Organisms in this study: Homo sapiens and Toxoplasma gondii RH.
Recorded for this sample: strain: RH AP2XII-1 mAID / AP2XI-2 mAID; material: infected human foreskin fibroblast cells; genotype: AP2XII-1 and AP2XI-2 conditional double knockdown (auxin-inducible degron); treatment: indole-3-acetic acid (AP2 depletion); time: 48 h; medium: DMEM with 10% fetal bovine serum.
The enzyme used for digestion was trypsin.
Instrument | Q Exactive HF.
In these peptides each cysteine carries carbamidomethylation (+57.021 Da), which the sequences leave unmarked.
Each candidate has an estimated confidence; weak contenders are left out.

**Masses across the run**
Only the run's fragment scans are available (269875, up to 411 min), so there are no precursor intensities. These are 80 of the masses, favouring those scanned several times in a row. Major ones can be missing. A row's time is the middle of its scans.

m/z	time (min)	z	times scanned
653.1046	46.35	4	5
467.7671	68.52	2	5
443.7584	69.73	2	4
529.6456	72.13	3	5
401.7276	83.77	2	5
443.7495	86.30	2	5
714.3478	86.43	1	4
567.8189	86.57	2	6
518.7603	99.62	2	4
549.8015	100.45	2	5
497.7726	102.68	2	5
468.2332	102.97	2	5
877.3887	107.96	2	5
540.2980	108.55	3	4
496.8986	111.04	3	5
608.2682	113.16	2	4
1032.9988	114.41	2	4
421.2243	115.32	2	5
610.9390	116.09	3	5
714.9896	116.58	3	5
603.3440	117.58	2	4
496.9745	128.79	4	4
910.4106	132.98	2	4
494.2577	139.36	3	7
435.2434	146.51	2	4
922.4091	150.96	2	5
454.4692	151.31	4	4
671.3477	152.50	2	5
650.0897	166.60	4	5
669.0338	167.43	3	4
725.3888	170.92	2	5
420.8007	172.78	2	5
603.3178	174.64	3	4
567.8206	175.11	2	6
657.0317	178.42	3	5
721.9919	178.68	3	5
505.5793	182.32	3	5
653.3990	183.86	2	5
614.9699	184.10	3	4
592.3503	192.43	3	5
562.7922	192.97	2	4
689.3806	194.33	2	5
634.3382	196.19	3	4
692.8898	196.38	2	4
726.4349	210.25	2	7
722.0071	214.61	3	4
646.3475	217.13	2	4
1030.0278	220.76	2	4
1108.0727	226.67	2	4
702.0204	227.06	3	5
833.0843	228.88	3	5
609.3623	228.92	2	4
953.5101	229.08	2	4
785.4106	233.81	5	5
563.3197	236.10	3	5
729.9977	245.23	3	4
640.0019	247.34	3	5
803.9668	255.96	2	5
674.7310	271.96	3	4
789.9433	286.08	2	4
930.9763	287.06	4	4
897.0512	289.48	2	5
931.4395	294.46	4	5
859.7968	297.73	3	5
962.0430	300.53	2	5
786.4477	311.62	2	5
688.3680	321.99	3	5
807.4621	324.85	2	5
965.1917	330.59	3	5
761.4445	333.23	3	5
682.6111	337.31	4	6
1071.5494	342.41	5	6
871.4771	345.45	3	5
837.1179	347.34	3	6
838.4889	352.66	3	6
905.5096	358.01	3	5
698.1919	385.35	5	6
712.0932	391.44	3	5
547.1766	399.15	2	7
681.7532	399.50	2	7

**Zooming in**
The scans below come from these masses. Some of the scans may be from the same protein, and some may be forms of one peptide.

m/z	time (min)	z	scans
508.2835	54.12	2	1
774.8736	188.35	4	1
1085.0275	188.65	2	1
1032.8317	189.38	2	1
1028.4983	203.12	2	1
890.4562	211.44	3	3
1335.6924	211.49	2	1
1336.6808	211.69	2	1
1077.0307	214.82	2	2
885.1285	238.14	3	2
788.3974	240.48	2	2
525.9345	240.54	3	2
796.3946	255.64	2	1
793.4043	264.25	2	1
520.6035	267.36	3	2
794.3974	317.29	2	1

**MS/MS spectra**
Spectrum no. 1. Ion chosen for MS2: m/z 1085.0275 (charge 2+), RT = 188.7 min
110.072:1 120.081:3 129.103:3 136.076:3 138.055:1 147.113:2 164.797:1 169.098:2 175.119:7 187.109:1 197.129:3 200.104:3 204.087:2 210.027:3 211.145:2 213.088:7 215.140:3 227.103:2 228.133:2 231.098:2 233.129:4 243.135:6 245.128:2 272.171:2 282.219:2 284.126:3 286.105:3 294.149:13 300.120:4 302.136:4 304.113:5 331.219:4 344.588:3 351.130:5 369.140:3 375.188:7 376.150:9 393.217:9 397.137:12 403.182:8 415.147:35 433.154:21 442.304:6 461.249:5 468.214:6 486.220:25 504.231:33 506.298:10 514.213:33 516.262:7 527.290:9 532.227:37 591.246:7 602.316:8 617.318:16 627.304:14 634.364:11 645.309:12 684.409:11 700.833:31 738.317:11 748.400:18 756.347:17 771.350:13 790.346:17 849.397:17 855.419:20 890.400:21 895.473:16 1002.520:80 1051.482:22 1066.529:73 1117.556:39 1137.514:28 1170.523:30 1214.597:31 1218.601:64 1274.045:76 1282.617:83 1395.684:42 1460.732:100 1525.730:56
Marked peaks:
y(1) +K: 147.113
y(2) +M(+15.99): 294.149
y(3) +V: 393.217
y(4) +L: 506.298
y(5) +Q: 634.364
y(6) +N: 748.400
y(7) +F: 895.473
y(9) +GN: 1066.529
y(11) +TD: 1282.617
y(12) +L: 1395.684
b(2) +ET: 231.098
b(4) +SD: 433.154
b(5) +V: 532.227
b(6) +I: 645.309
y(1)-H2O: 129.103
y(4)-CH4SO: 442.304
y(6)-CH4SO: 684.409
y(13)-CH4SO: 1460.732
b(2)-H2O: 213.088
b(3)-H2O: 300.120
b(4)-H2O: 415.147
b(5)-H2O: 514.213
b(6)-H2O: 627.304
b(7)-H2O: 756.347
a(5): 504.231
a(6): 617.318
int(SDV-H2O): 284.126
int(TSD-H2O): 286.105
int(SDV): 302.136
int(TSD): 304.113
int(TSDV): 403.182
immonium F: 120.081
Suggested sequence: ETSDVIELTDGNFNQLVM(+15.99)K
Confidence in the match: 0.99
Close rivals: none

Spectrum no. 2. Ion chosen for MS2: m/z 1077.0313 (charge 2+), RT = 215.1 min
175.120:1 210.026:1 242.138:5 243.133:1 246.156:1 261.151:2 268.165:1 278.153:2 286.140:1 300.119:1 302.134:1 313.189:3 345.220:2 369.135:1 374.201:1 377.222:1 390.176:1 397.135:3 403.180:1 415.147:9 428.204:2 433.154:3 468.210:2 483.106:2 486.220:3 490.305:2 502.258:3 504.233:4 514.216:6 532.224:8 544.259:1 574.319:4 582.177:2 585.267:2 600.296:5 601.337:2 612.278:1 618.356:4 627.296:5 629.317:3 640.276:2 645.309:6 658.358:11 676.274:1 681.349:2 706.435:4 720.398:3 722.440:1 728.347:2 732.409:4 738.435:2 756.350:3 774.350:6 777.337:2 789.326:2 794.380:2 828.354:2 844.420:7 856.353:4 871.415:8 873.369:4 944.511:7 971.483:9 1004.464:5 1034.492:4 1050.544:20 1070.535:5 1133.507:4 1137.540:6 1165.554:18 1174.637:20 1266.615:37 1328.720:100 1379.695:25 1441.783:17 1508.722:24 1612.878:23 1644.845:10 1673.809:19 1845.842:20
Compared with scan 1, this peptide measures about 15.99 Da lighter. The peaks in common include scan 1's b(4), b(5) and b(6). Shifted by that mass: that scan's y(2) to 278.153, y(3) to 377.222, y(4) to 490.305, y(6) to 732.409, y(9) to 1050.544.
Marked peaks:
y(2) +MK: 278.153
y(3) +V: 377.222
y(4) +L: 490.305
y(6) +NQ: 732.409
y(9) +GNF: 1050.544
y(10) +D: 1165.554
y(11) +T: 1266.615
y(12) +L: 1379.695
b(4): 433.154
b(5) +V: 532.224
b(6) +I: 645.309
b(7) +E: 774.350
y(5)-NH3: 601.337
y(12)-H2O^2: 681.349
b(3)-H2O: 300.119
b(4)-H2O: 415.147
b(5)-H2O: 514.216
b(6)-H2O: 627.296
a(5): 504.233
int(SDV): 302.134
int(FNQ): 390.176
int(TSDV): 403.180
Suggested sequence: ETSDVIELTDGNFNQLVMK
Confidence in the match: 0.99
Close rivals: none

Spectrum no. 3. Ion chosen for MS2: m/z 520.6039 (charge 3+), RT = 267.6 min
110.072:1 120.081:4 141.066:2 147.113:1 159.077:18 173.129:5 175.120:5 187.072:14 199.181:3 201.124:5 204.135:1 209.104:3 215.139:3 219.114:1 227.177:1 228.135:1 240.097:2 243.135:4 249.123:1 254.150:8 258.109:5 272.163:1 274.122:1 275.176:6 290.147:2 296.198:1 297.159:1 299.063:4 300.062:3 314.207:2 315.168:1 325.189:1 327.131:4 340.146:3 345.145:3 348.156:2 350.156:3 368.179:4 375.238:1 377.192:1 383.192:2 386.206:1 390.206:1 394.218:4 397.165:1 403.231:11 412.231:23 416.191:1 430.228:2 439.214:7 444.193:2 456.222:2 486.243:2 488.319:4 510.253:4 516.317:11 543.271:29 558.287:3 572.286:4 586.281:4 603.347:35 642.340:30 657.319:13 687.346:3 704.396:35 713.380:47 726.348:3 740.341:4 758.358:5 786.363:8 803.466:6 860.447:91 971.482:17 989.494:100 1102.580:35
Marked peaks:
y(1) +K: 147.113
y(2) +G: 204.135
y(3) +A: 275.176
y(4) +H: 412.231
y(5) +M: 543.271
y(6) +V: 642.340
y(7) +A: 713.380
y(8) +F: 860.447
y(9) +E: 989.494
y(10) +I: 1102.580
b(2) +DA: 187.072
b(3) +A: 258.109
b(4) +S: 345.145
y(4)-H2O: 394.218
y(9)-H2O: 971.482
y(9)-H2O^2: 486.243
b(3)-H2O: 240.097
b(4)-H2O: 327.131
a(2): 159.077
int(SL-CO): 173.129
int(LI-CO): 199.181
int(SL): 201.124
int(HA): 209.104
int(IE-CO): 215.139
int(FA): 219.114
int(LI): 227.177
int(IE): 243.135
int(ASL-H2O): 254.150
int(ASL): 272.163
int(SLI-H2O): 296.198
int(SLI): 314.207
int(MHA): 340.146
int(EFA): 348.156
int(IEF): 390.206
int(MHAG): 397.165
int(AVMH): 439.214
immonium H: 110.072
immonium F: 120.081
Suggested sequence: DAASLIEFAVMHAGK
Confidence in the match: 0.99
Close rivals: none

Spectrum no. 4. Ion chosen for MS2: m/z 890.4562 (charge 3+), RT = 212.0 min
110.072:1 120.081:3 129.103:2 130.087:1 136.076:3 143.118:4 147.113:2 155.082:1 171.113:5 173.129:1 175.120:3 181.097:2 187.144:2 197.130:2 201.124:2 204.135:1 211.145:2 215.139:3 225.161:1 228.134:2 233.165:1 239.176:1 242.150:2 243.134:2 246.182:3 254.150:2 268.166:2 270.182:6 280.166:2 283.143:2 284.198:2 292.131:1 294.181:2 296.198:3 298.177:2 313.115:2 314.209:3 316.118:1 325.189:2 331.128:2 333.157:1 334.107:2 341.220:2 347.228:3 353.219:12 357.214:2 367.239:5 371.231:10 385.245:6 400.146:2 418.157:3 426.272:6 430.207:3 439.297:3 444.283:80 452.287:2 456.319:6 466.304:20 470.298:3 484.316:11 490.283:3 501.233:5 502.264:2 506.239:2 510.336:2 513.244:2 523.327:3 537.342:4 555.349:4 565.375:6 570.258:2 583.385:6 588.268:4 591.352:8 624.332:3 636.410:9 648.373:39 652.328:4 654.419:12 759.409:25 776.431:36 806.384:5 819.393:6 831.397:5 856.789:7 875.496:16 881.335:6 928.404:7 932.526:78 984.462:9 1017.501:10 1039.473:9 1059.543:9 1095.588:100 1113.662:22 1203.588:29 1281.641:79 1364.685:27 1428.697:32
Marked peaks:
y(1) +K: 147.113
y(2) +V: 246.182
y(3) +T: 347.228
y(4) +P: 444.283
y(5) +F: 591.352
y(6) +G: 648.373
y(7) +Q: 776.431
y(8) +V: 875.496
y(9) +G: 932.526
y(10) +Y: 1095.588
y(12) +GE: 1281.641
y(13) +M(+15.99): 1428.697
b(2) +GI: 171.113
b(3) +V: 270.182
b(4) +T: 371.231
b(5) +L: 484.316
b(6) +V: 583.385
b(7) +A: 654.419
y(1)-H2O: 129.103
y(1)-NH3: 130.087
y(4)-H2O: 426.272
y(7)-NH3: 759.409
y(13)-CH4SO: 1364.685
b(4)-H2O: 353.219
b(5)-H2O: 466.304
b(6)-H2O: 565.375
b(7)-H2O: 636.410
a(2): 143.118
a(5): 456.319
int(VT-CO): 173.129
int(TL-CO): 187.144
int(TL-H2O): 197.130
int(VT): 201.124
int(TL): 215.139
int(VQ): 228.134
int(PTV-H2O): 280.166
int(LVA): 284.198
int(IVT-H2O): 296.198
int(PTV): 298.177
int(SDQ-H2O): 313.115
int(IVT): 314.209
int(SDQ): 331.128
int(QGF): 333.157
int(M(+15.99)GE): 334.107
int(VAVS): 357.214
int(TLVA): 385.245
int(SDQS): 418.157
int(QGFP): 430.207
immonium F: 120.081
immonium Y: 136.076
Suggested sequence: GIVTLVAVSDQSAM(+15.99)GEYGVQGFPTVK
Confidence in the match: 0.99
Close rivals: none

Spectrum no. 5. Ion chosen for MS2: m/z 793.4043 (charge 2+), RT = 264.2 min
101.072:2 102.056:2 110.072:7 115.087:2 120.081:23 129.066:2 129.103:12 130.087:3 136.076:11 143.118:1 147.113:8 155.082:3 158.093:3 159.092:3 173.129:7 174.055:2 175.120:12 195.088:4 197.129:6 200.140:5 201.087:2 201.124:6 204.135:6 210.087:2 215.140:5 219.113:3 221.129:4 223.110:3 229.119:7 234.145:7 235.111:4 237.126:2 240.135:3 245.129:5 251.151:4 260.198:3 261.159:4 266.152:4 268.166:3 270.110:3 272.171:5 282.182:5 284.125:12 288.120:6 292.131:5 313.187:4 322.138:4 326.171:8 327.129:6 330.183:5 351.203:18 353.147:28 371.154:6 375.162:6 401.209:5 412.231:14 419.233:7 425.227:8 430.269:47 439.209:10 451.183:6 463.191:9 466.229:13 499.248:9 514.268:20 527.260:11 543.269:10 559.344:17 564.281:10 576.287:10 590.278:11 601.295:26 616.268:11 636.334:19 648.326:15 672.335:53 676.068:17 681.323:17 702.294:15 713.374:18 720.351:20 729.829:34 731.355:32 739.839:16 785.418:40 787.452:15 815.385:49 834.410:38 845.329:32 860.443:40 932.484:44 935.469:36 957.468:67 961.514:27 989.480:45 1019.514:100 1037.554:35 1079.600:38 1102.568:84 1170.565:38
Marked peaks: -
Suggested sequence: not identified

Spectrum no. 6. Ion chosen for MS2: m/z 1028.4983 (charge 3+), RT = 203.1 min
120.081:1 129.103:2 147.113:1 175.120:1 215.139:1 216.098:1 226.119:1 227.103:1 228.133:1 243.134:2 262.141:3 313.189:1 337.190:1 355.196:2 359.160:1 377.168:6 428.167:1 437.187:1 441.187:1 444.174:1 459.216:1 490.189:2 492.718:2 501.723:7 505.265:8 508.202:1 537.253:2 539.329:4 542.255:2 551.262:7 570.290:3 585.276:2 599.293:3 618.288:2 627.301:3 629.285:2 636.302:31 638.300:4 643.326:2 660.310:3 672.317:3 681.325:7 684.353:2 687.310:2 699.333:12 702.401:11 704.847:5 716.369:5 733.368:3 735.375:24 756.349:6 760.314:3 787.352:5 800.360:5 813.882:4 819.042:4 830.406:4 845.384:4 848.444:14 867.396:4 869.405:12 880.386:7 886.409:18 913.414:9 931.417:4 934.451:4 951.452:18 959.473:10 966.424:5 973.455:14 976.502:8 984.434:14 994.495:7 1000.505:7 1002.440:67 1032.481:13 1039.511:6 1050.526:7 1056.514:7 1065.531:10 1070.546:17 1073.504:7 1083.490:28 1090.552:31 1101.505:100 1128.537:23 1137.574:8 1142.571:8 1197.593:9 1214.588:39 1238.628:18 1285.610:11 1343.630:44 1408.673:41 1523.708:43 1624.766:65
Marked peaks:
y(1) +K: 147.113
y(2) +D: 262.141
y(3) +D: 377.168
y(4) +K: 505.265
y(5) +M: 636.302
y(6) +V: 735.375
y(7) +L: 848.444
y(8) +Q: 976.502
y(9) +N: 1090.552
y(12) +GNF: 1408.673
y(12)^2: 704.847
y(13) +D: 1523.708
y(14) +T: 1624.766
b(3) +AGS: 216.098
b(6) +PEK: 570.290
b(7) +E: 699.333
b(10) +TSD: 1002.440
b(10)^2: 501.723
b(11) +V: 1101.505
b(11)^2: 551.262
b(12) +I: 1214.588
b(13) +E: 1343.630
b(13)^2: 672.317
y(1)-H2O: 129.103
y(3)-H2O: 359.160
y(5)-H2O: 618.288
y(8)-NH3: 959.473
b(7)-H2O: 681.325
b(9)-H2O: 869.405
b(10)-H2O: 984.434
b(10)-H2O^2: 492.718
b(11)-H2O: 1083.490
b(11)-H2O^2: 542.255
b(12)-NH3^2: 599.293
b(18)-H2O^2: 913.414
int(LT): 215.139
int(PE): 227.103
int(IE): 243.134
int(PEK-H2O): 337.190
int(PEK): 355.196
immonium F: 120.081
Suggested sequence: AGSPEKETSDVIELTDGNFNQLVMKDDK isolated at M+3
Confidence in the match: 0.99
Close rivals: none

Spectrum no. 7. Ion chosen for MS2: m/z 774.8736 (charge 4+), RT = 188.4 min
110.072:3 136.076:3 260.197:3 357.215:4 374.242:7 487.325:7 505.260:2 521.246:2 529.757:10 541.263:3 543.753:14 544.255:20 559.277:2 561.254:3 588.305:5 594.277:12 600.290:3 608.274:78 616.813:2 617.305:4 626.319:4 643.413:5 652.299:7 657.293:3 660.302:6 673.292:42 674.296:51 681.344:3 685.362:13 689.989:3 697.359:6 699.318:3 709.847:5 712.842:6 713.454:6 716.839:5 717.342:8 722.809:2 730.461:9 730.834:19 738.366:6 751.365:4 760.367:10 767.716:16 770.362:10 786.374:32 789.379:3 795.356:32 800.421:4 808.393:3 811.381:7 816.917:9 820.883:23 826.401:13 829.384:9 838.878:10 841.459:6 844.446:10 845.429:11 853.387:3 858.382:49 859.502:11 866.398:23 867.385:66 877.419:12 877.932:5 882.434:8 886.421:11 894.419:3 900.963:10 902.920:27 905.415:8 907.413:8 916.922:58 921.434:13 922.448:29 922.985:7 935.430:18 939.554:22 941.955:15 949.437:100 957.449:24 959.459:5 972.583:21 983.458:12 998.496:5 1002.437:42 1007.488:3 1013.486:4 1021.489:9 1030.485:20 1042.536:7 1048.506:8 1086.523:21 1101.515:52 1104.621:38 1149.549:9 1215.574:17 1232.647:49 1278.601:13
Marked peaks:
y(4): 505.260
y(5) +M(+15.99): 652.299
y(6) +V: 751.365
y(12)^2: 712.842
y(13)^2 +D: 770.362
y(14)^2 +T: 820.883
y(15)^2 +L: 877.419
y(16)^2 +E: 941.955
y(17)^2 +I: 998.496
b(7): 699.318
b(10) +TSD: 1002.437
b(11) +V: 1101.515
b(18)^2: 922.448
y(15)-CH4SO^2: 845.429
Suggested sequence: AGSPEKETSDVIELTDGNFNQLVM(+15.99)KDDK
Confidence in the match: 0.90
Close rivals: none
Likely co-fragmented peptide: TREGNDLYHEMIESGVINLK/3 at m/z 773.39, with y(2) 260.197, y(3) 374.242, y(4) 487.325, y(6) 643.413, b(6) 673.292, b(7) 786.374, b(8) 949.437

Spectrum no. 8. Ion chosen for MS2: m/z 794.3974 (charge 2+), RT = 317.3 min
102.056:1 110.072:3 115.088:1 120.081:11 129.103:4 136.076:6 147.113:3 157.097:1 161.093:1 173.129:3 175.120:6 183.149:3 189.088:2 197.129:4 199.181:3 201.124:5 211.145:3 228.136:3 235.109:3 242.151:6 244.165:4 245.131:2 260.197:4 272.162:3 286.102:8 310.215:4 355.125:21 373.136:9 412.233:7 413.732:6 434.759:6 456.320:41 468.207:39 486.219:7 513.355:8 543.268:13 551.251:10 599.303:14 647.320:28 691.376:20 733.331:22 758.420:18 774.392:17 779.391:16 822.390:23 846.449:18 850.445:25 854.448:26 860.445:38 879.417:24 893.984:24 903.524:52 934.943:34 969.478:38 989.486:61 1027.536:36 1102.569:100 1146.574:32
Marked peaks:
y(1) +K: 147.113
y(4) +HAG: 412.233
y(5) +M: 543.268
y(8) +FAV: 860.445
y(9) +E: 989.486
y(10) +I: 1102.569
b(3) +(+27.99)-DAA: 286.102
b(4) +S: 373.136
b(5) +L: 486.219
b(6) +I: 599.303
y(1)-H2O: 129.103
b(4)-H2O: 355.125
b(5)-H2O: 468.207
int(ASL): 272.162
immonium E: 102.056
immonium H: 110.072
immonium F: 120.081
Suggested sequence: (+27.99)-DAASLIEFAVMHAGK
Confidence in the match: 0.45
Close rivals: none

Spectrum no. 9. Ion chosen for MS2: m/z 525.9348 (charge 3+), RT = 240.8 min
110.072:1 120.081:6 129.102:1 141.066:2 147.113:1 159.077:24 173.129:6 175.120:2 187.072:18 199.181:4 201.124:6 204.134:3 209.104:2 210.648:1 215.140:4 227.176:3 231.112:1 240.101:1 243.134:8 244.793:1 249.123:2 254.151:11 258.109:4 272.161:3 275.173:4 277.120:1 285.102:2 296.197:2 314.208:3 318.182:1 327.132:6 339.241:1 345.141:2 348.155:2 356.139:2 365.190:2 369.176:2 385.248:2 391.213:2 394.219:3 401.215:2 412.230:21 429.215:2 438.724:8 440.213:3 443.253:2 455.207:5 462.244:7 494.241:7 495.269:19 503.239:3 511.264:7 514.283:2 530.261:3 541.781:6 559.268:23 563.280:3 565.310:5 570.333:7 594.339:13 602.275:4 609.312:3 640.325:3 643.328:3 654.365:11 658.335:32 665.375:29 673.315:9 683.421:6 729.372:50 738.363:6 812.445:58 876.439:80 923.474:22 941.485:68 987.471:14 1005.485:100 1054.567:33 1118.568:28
Relative to scan 3, this peptide measures about 15.99 Da heavier. Recurring here: scan 3's b(2), b(3), b(4), y(1), y(2), y(3) and y(4). Moved by the same mass: scan 3's y(5) to 559.268, y(6) to 658.335, y(7) to 729.372, y(8) to 876.439, y(9) to 1005.485.
Marked peaks:
y(1) +K: 147.113
y(2) +G: 204.134
y(3) +A: 275.173
y(4) +H: 412.230
y(5) +M(+15.99): 559.268
y(6) +V: 658.335
y(7) +A: 729.372
y(7)^2: 365.190
y(8) +F: 876.439
y(8)^2: 438.724
y(9) +E: 1005.485
y(10) +I: 1118.568
b(2) +DA: 187.072
b(3) +A: 258.109
b(4) +S: 345.141
y(1)-H2O: 129.102
y(4)-H2O: 394.219
y(5)-CH4SO: 495.269
y(6)-CH4SO: 594.339
y(7)-CH4SO: 665.375
y(8)-CH4SO: 812.445
y(9)-CH4SO: 941.485
y(9)-H2O: 987.471
y(9)-H2O^2: 494.241
y(10)-CH4SO: 1054.567
b(3)-H2O: 240.101
b(4)-H2O: 327.132
b(5)-H2O: 440.213
a(2): 159.077
int(SL-CO): 173.129
int(LI-CO): 199.181
int(SL): 201.124
int(HA): 209.104
int(IE-CO): 215.140
int(LI): 227.176
int(IE): 243.134
int(EF-CO): 249.123
int(ASL-H2O): 254.151
int(ASL): 272.161
int(EF): 277.120
int(M(+15.99)H): 285.102
int(SLI-H2O): 296.197
int(SLI): 314.208
int(FAV): 318.182
int(EFA): 348.155
int(M(+15.99)HA): 356.139
int(ASLI): 385.248
int(SLIE): 443.253
int(AVM(+15.99)H): 455.207
immonium H: 110.072
immonium F: 120.081
Suggested sequence: DAASLIEFAVM(+15.99)HAGK
Confidence in the match: 0.99
Close rivals: none

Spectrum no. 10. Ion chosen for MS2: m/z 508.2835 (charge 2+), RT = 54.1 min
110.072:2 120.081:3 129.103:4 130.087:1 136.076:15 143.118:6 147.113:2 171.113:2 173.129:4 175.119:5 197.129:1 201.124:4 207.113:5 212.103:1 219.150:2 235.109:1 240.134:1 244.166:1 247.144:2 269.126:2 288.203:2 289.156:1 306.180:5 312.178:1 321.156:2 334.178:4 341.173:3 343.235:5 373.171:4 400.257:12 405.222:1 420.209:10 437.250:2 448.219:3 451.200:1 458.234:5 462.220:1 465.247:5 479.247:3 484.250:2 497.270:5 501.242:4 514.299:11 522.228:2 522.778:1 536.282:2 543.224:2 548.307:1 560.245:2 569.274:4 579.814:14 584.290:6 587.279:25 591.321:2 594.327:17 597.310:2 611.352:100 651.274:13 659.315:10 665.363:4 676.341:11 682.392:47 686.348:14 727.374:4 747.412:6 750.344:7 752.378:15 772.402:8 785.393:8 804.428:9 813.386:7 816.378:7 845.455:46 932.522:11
Marked peaks:
y(1) +K: 147.113
y(3) +PV: 343.235
y(4) +G: 400.257
y(5) +N: 514.299
y(6) +P: 611.352
y(6)^2: 306.180
y(7) +A: 682.392
y(8) +Y: 845.455
b(2) +GL: 171.113
b(3) +Y: 334.178
y(1)-H2O: 129.103
y(1)-NH3: 130.087
y(5)-NH3: 497.270
y(6)-NH3: 594.327
y(7)-NH3: 665.363
b(8)-H2O: 752.378
a(2): 143.118
int(PV): 197.129
int(YA-CO): 207.113
int(PN): 212.103
int(YA): 235.109
int(PNG): 269.126
int(PNGPV): 465.247
immonium Y: 136.076
Suggested sequence: GLYAPNGPVK
Confidence in the match: 0.99
Close rivals: none

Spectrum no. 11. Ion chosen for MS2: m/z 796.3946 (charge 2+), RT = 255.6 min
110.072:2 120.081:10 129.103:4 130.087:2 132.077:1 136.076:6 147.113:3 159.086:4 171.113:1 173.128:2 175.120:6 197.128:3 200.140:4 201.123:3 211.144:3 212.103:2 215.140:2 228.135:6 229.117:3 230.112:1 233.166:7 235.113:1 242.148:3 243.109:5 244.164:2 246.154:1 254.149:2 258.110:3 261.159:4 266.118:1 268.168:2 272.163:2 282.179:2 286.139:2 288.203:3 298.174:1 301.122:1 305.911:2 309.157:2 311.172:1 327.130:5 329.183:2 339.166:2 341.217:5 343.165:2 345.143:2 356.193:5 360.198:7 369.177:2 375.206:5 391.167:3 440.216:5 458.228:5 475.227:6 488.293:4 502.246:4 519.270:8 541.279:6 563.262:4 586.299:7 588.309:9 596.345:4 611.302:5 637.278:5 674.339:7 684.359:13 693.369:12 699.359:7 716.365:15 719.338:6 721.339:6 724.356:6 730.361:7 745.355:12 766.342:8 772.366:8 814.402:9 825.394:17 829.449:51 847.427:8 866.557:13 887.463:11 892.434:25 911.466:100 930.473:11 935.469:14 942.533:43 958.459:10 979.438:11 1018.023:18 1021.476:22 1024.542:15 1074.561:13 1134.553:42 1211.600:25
Compared with scan 3, the neutral mass is about 31.98 Da heavier. Shared peaks include that scan's b(3), b(4) and y(1). Shifted by that mass: scan 3's y(6) to 674.339, y(7) to 745.355, y(8) to 892.434, y(9) to 1021.476, y(10) to 1134.553.
Marked peaks:
y(1) +K: 147.113
y(6): 674.339
y(7) +A: 745.355
y(8) +F: 892.434
y(9) +E: 1021.476
y(10) +I: 1134.553
b(3) +DAA: 258.110
b(4) +S: 345.143
b(5) +L: 458.228
b(8) +IEF: 847.427
y(1)-H2O: 129.103
y(1)-NH3: 130.087
y(9)-H2O^2: 502.246
y(14)-NH3^2: 730.361
b(4)-H2O: 327.130
b(5)-H2O: 440.216
a(3): 230.112
int(ASL-H2O): 254.149
int(ASL): 272.163
immonium H: 110.072
immonium F: 120.081
Suggested sequence: DAASLIEFAVM(+31.99)HAGK
Confidence in the match: 0.85
Close rivals: none

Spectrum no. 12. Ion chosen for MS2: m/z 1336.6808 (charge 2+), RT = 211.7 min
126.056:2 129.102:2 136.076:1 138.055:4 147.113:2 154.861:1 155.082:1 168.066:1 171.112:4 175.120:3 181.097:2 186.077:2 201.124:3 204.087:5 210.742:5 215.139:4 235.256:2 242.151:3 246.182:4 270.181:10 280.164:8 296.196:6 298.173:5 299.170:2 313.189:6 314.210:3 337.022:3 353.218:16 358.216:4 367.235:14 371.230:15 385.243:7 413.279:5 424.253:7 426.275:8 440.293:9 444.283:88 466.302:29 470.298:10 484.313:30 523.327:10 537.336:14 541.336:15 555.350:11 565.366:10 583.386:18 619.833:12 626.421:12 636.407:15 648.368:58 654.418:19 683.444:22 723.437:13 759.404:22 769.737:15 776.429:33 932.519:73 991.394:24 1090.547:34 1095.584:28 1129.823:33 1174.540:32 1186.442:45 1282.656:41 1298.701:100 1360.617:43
Marked peaks:
y(1) +K: 147.113
y(2) +V: 246.182
y(4) +PT: 444.283
y(6) +GF: 648.368
y(7) +Q: 776.429
y(9) +GV: 932.519
y(10) +Y: 1095.584
b(2) +GI: 171.112
b(3) +V: 270.181
b(4) +T: 371.230
b(5) +L: 484.313
b(6) +V: 583.386
b(7) +A: 654.418
y(1)-H2O: 129.102
y(4)-H2O: 426.275
y(7)-NH3: 759.404
b(4)-H2O: 353.218
b(5)-H2O: 466.302
b(6)-H2O: 565.366
b(7)-H2O: 636.407
a(7): 626.421
int(VT): 201.124
int(TL): 215.139
int(PTV-H2O): 280.164
int(IVT-H2O): 296.196
int(PTV): 298.173
int(IVT): 314.210
int(TLVA): 385.243
int(VTLV): 413.279
immonium Y: 136.076
Suggested sequence: GIVTLVAVSDQSAM(+15.99)GEYGVQGFPTVK isolated at M+3
Confidence in the match: 0.75
Close rivals: GIVTLVAVSDQ(+0.98)SAM(+15.99)GEYGVQGFPTVK isolated at M+2 (prob. 0.25)
The 1 Da shift has two readings: isotope or deamidation.

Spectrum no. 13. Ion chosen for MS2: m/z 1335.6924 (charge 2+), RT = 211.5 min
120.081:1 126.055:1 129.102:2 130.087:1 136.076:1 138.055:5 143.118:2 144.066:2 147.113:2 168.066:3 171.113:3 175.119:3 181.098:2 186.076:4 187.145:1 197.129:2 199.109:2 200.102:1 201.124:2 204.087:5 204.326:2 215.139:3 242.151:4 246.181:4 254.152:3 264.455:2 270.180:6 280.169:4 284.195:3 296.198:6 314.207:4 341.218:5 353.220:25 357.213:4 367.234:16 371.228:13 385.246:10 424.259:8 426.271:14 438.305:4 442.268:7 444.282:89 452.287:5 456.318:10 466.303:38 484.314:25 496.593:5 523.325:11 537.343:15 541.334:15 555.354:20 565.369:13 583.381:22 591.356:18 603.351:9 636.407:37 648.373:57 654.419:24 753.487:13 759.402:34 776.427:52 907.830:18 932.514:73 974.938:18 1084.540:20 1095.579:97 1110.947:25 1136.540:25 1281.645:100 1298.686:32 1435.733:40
Marked peaks:
y(1) +K: 147.113
y(2) +V: 246.181
y(4) +PT: 444.282
y(5) +F: 591.356
y(6) +G: 648.373
y(7) +Q: 776.427
y(9) +GV: 932.514
y(10) +Y: 1095.579
y(12) +GE: 1281.645
b(2) +GI: 171.113
b(3) +V: 270.180
b(4) +T: 371.228
b(5) +L: 484.314
b(6) +V: 583.381
b(7) +A: 654.419
b(8) +V: 753.487
y(1)-H2O: 129.102
y(1)-NH3: 130.087
y(4)-H2O: 426.271
y(7)-NH3: 759.402
b(4)-H2O: 353.220
b(5)-H2O: 466.303
b(6)-H2O: 565.369
b(7)-H2O: 636.407
a(2): 143.118
a(5): 456.318
int(PT-H2O): 181.098
int(TL-CO): 187.145
int(TL-H2O): 197.129
int(PT): 199.109
int(VT): 201.124
int(TL): 215.139
int(LVA): 284.195
int(IVT-H2O): 296.198
int(IVT): 314.207
int(VAVS): 357.213
int(TLVA): 385.246
immonium F: 120.081
immonium Y: 136.076
Suggested sequence: GIVTLVAVSDQSAM(+15.99)GEYGVQGFPTVK isolated at M+1
Confidence in the match: 0.98
Close rivals: none

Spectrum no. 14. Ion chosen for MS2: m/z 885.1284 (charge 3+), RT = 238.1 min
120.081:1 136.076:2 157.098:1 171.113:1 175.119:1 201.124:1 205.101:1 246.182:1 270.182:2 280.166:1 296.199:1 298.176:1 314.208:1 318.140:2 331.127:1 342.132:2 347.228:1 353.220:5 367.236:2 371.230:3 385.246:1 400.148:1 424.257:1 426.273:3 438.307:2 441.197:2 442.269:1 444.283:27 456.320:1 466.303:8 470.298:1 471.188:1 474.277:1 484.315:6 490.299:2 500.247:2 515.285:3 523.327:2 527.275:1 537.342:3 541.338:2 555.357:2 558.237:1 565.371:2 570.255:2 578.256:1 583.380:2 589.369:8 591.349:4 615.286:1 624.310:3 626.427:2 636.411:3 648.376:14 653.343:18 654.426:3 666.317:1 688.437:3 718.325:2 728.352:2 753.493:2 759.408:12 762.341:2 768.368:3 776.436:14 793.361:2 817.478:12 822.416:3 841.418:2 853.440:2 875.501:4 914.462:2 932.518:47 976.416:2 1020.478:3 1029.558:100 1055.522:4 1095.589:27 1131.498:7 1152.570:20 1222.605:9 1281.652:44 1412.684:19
Against scan 4, the neutral mass is about 15.98 Da lighter. The peaks in common include scan 4's y(4), y(5), y(6), y(7), y(8), y(9), y(10) and y(12). Moved by the same mass: scan 4's y(13) to 1412.684.
Marked peaks:
y(2) +VK: 246.182
y(3) +T: 347.228
y(4) +P: 444.283
y(5) +F: 591.349
y(6) +G: 648.376
y(7) +Q: 776.436
y(8) +V: 875.501
y(9) +G: 932.518
y(10) +Y: 1095.589
y(12) +GE: 1281.652
y(13) +M: 1412.684
b(2) +GI: 171.113
b(3) +V: 270.182
b(4) +T: 371.230
b(5) +L: 484.315
b(6) +V: 583.380
b(7) +A: 654.426
b(8) +V: 753.493
y(4)-H2O: 426.273
y(7)-NH3: 759.408
b(4)-H2O: 353.220
b(5)-H2O: 466.303
b(6)-H2O: 565.371
b(7)-H2O: 636.411
a(5): 456.320
a(7): 626.427
int(GV): 157.098
int(VT): 201.124
int(PTV-H2O): 280.166
int(IVT-H2O): 296.199
int(PTV): 298.176
int(IVT): 314.208
int(SDQ): 331.127
int(TLVA): 385.246
immonium F: 120.081
immonium Y: 136.076
Suggested sequence: GIVTLVAVSDQSAMGEYGVQGFPTVK
Confidence in the match: 0.99
Close rivals: none

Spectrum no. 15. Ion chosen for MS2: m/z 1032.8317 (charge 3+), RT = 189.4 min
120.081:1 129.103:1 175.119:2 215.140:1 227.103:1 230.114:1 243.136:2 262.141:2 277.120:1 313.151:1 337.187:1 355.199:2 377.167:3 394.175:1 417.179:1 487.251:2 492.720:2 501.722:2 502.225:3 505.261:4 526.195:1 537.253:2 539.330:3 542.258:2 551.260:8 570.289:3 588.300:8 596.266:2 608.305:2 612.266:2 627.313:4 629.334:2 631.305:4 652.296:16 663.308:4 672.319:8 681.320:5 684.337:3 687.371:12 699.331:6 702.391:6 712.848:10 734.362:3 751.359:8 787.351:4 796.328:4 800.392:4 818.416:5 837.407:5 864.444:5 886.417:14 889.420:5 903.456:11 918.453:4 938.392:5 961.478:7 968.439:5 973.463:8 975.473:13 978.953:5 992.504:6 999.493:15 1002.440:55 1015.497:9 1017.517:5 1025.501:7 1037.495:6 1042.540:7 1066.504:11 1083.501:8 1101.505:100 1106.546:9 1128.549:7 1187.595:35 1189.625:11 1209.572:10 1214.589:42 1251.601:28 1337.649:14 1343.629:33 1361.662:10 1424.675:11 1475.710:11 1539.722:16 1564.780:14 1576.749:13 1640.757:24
The same neutral mass as scan 7, in a different charge state. Shared peaks include scan 7's b(7), b(10), b(11), y(4), y(5), y(6) and y(12)^2.
Marked peaks:
y(2) +DK: 262.141
y(3) +D: 377.167
y(4) +K: 505.261
y(5) +M(+15.99): 652.296
y(6) +V: 751.359
y(7) +L: 864.444
y(8) +Q: 992.504
y(9) +N: 1106.546
y(10)^2 +F: 627.313
y(11)^2 +N: 684.337
y(12) +G: 1424.675
y(12)^2: 712.848
y(13) +D: 1539.722
y(14) +T: 1640.757
b(4): 313.151
b(6) +EK: 570.289
b(7) +E: 699.331
b(10) +TSD: 1002.440
b(10)^2: 501.722
b(11) +V: 1101.505
b(11)^2: 551.260
b(12) +I: 1214.589
b(13) +E: 1343.629
b(13)^2: 672.319
y(1)-H2O: 129.103
y(4)-H2O: 487.251
y(5)-CH4SO: 588.300
y(6)-CH4SO: 687.371
y(8)-NH3: 975.473
y(10)-CH4SO: 1189.625
y(13)-CH4SO: 1475.710
b(7)-H2O: 681.320
b(10)-H2O^2: 492.720
b(11)-H2O: 1083.501
b(11)-H2O^2: 542.258
b(13)-H2O^2: 663.308
int(LT): 215.140
int(PE): 227.103
int(IE): 243.136
int(PEK-H2O): 337.187
int(PEK): 355.199
immonium F: 120.081
Suggested sequence: AGSPEKETSDVIELTDGNFNQLVM(+15.99)KDDK
Confidence in the match: 0.99
Close rivals: none

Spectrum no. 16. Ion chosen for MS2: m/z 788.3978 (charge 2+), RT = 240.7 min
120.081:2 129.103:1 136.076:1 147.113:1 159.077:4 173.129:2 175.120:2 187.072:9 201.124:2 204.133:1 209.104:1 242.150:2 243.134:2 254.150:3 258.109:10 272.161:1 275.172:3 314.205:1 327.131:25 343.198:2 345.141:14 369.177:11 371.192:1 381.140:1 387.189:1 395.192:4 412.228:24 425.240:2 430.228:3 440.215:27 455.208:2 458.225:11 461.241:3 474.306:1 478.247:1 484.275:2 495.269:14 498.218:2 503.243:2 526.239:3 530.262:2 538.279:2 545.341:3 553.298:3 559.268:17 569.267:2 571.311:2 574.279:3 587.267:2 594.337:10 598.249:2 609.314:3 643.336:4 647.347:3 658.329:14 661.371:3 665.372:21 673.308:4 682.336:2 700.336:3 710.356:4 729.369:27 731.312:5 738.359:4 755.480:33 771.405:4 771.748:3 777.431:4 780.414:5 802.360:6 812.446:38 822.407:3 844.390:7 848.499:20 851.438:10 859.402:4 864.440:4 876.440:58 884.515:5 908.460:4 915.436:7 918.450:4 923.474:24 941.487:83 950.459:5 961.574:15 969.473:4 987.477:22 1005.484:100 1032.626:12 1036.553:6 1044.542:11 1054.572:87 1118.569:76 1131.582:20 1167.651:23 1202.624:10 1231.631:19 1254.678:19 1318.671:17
The same neutral mass as scan 9, at another charge and at about the same time. The peaks in common include that scan's y(3), y(4), y(5), y(6), y(7), y(8), y(9) and y(10).
Marked peaks:
y(1) +K: 147.113
y(2) +G: 204.133
y(3) +A: 275.172
y(4) +H: 412.228
y(5) +M(+15.99): 559.268
y(6) +V: 658.329
y(7) +A: 729.369
y(8) +F: 876.440
y(9) +E: 1005.484
y(9)^2: 503.243
y(10) +I: 1118.569
y(11) +L: 1231.631
y(12) +S: 1318.671
b(2) +DA: 187.072
b(3) +A: 258.109
b(4) +S: 345.141
b(5) +L: 458.225
b(6) +I: 571.311
b(9) +EFA: 918.450
y(1)-H2O: 129.103
y(5)-CH4SO: 495.269
y(6)-CH4SO: 594.337
y(7)-CH4SO: 665.372
y(8)-CH4SO: 812.446
y(8)-NH3: 859.402
y(9)-CH4SO: 941.487
y(9)-H2O: 987.477
y(10)-CH4SO: 1054.572
y(11)-CH4SO: 1167.651
y(12)-CH4SO: 1254.678
b(4)-H2O: 327.131
b(5)-H2O: 440.215
b(6)-H2O: 553.298
b(7)-H2O: 682.336
a(2): 159.077
a(5): 430.228
int(SL-CO): 173.129
int(SL): 201.124
int(HA): 209.104
int(IE): 243.134
int(ASL-H2O): 254.150
int(ASL): 272.161
int(SLI): 314.205
int(AASL): 343.198
int(AVM(+15.99)H): 455.208
int(IEFA): 461.241
immonium F: 120.081
Suggested sequence: DAASLIEFAVM(+15.99)HAGK
Confidence in the match: 0.99
Close rivals: none

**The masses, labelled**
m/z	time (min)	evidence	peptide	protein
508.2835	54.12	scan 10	GLYAPNGPVK	protein disulfide-isomerase (A0A125YVQ8)
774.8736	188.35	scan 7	AGSPEKETSDVIELTDGNFNQLVM(+15.99)KDDK	protein disulfide-isomerase (A0A125YVQ8)
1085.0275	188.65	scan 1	ETSDVIELTDGNFNQLVM(+15.99)K	protein disulfide-isomerase (A0A125YVQ8)
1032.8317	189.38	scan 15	AGSPEKETSDVIELTDGNFNQLVM(+15.99)KDDK	protein disulfide-isomerase (A0A125YVQ8)
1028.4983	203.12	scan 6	AGSPEKETSDVIELTDGNFNQLVMKDDK isolated at M+3	protein disulfide-isomerase (A0A125YVQ8)
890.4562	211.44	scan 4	GIVTLVAVSDQSAM(+15.99)GEYGVQGFPTVK	protein disulfide-isomerase (A0A125YVQ8)
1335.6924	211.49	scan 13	GIVTLVAVSDQSAM(+15.99)GEYGVQGFPTVK isolated at M+1	protein disulfide-isomerase (A0A125YVQ8)
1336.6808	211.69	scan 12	GIVTLVAVSDQSAM(+15.99)GEYGVQGFPTVK isolated at M+3 (uncertain)	protein disulfide-isomerase (A0A125YVQ8)
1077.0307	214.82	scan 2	ETSDVIELTDGNFNQLVMK	protein disulfide-isomerase (A0A125YVQ8)
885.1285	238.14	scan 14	GIVTLVAVSDQSAMGEYGVQGFPTVK	protein disulfide-isomerase (A0A125YVQ8)
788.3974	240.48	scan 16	DAASLIEFAVM(+15.99)HAGK	protein disulfide-isomerase (A0A125YVQ8)
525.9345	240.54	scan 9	DAASLIEFAVM(+15.99)HAGK	protein disulfide-isomerase (A0A125YVQ8)
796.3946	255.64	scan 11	DAASLIEFAVM(+31.99)HAGK	protein disulfide-isomerase (A0A125YVQ8)
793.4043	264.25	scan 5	unlabelled	-
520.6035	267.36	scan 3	DAASLIEFAVMHAGK	protein disulfide-isomerase (A0A125YVQ8)
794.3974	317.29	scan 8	(+27.99)-DAASLIEFAVMHAGK (only a guess)	protein disulfide-isomerase (A0A125YVQ8), if the peptide is right

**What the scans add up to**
- Scans 1, 2, 3, 4, 6, 7, 9, 10, 11, 12, 13, 14, 15 and 16: 5 peptides of protein disulfide-isomerase (TGVEG_249270, A0A125YVQ8, Toxoplasma gondii). These scans cover residues 144-153, 199-224, 244-258 and 280-307 of its 547 residues. Scan 8 may belong here too.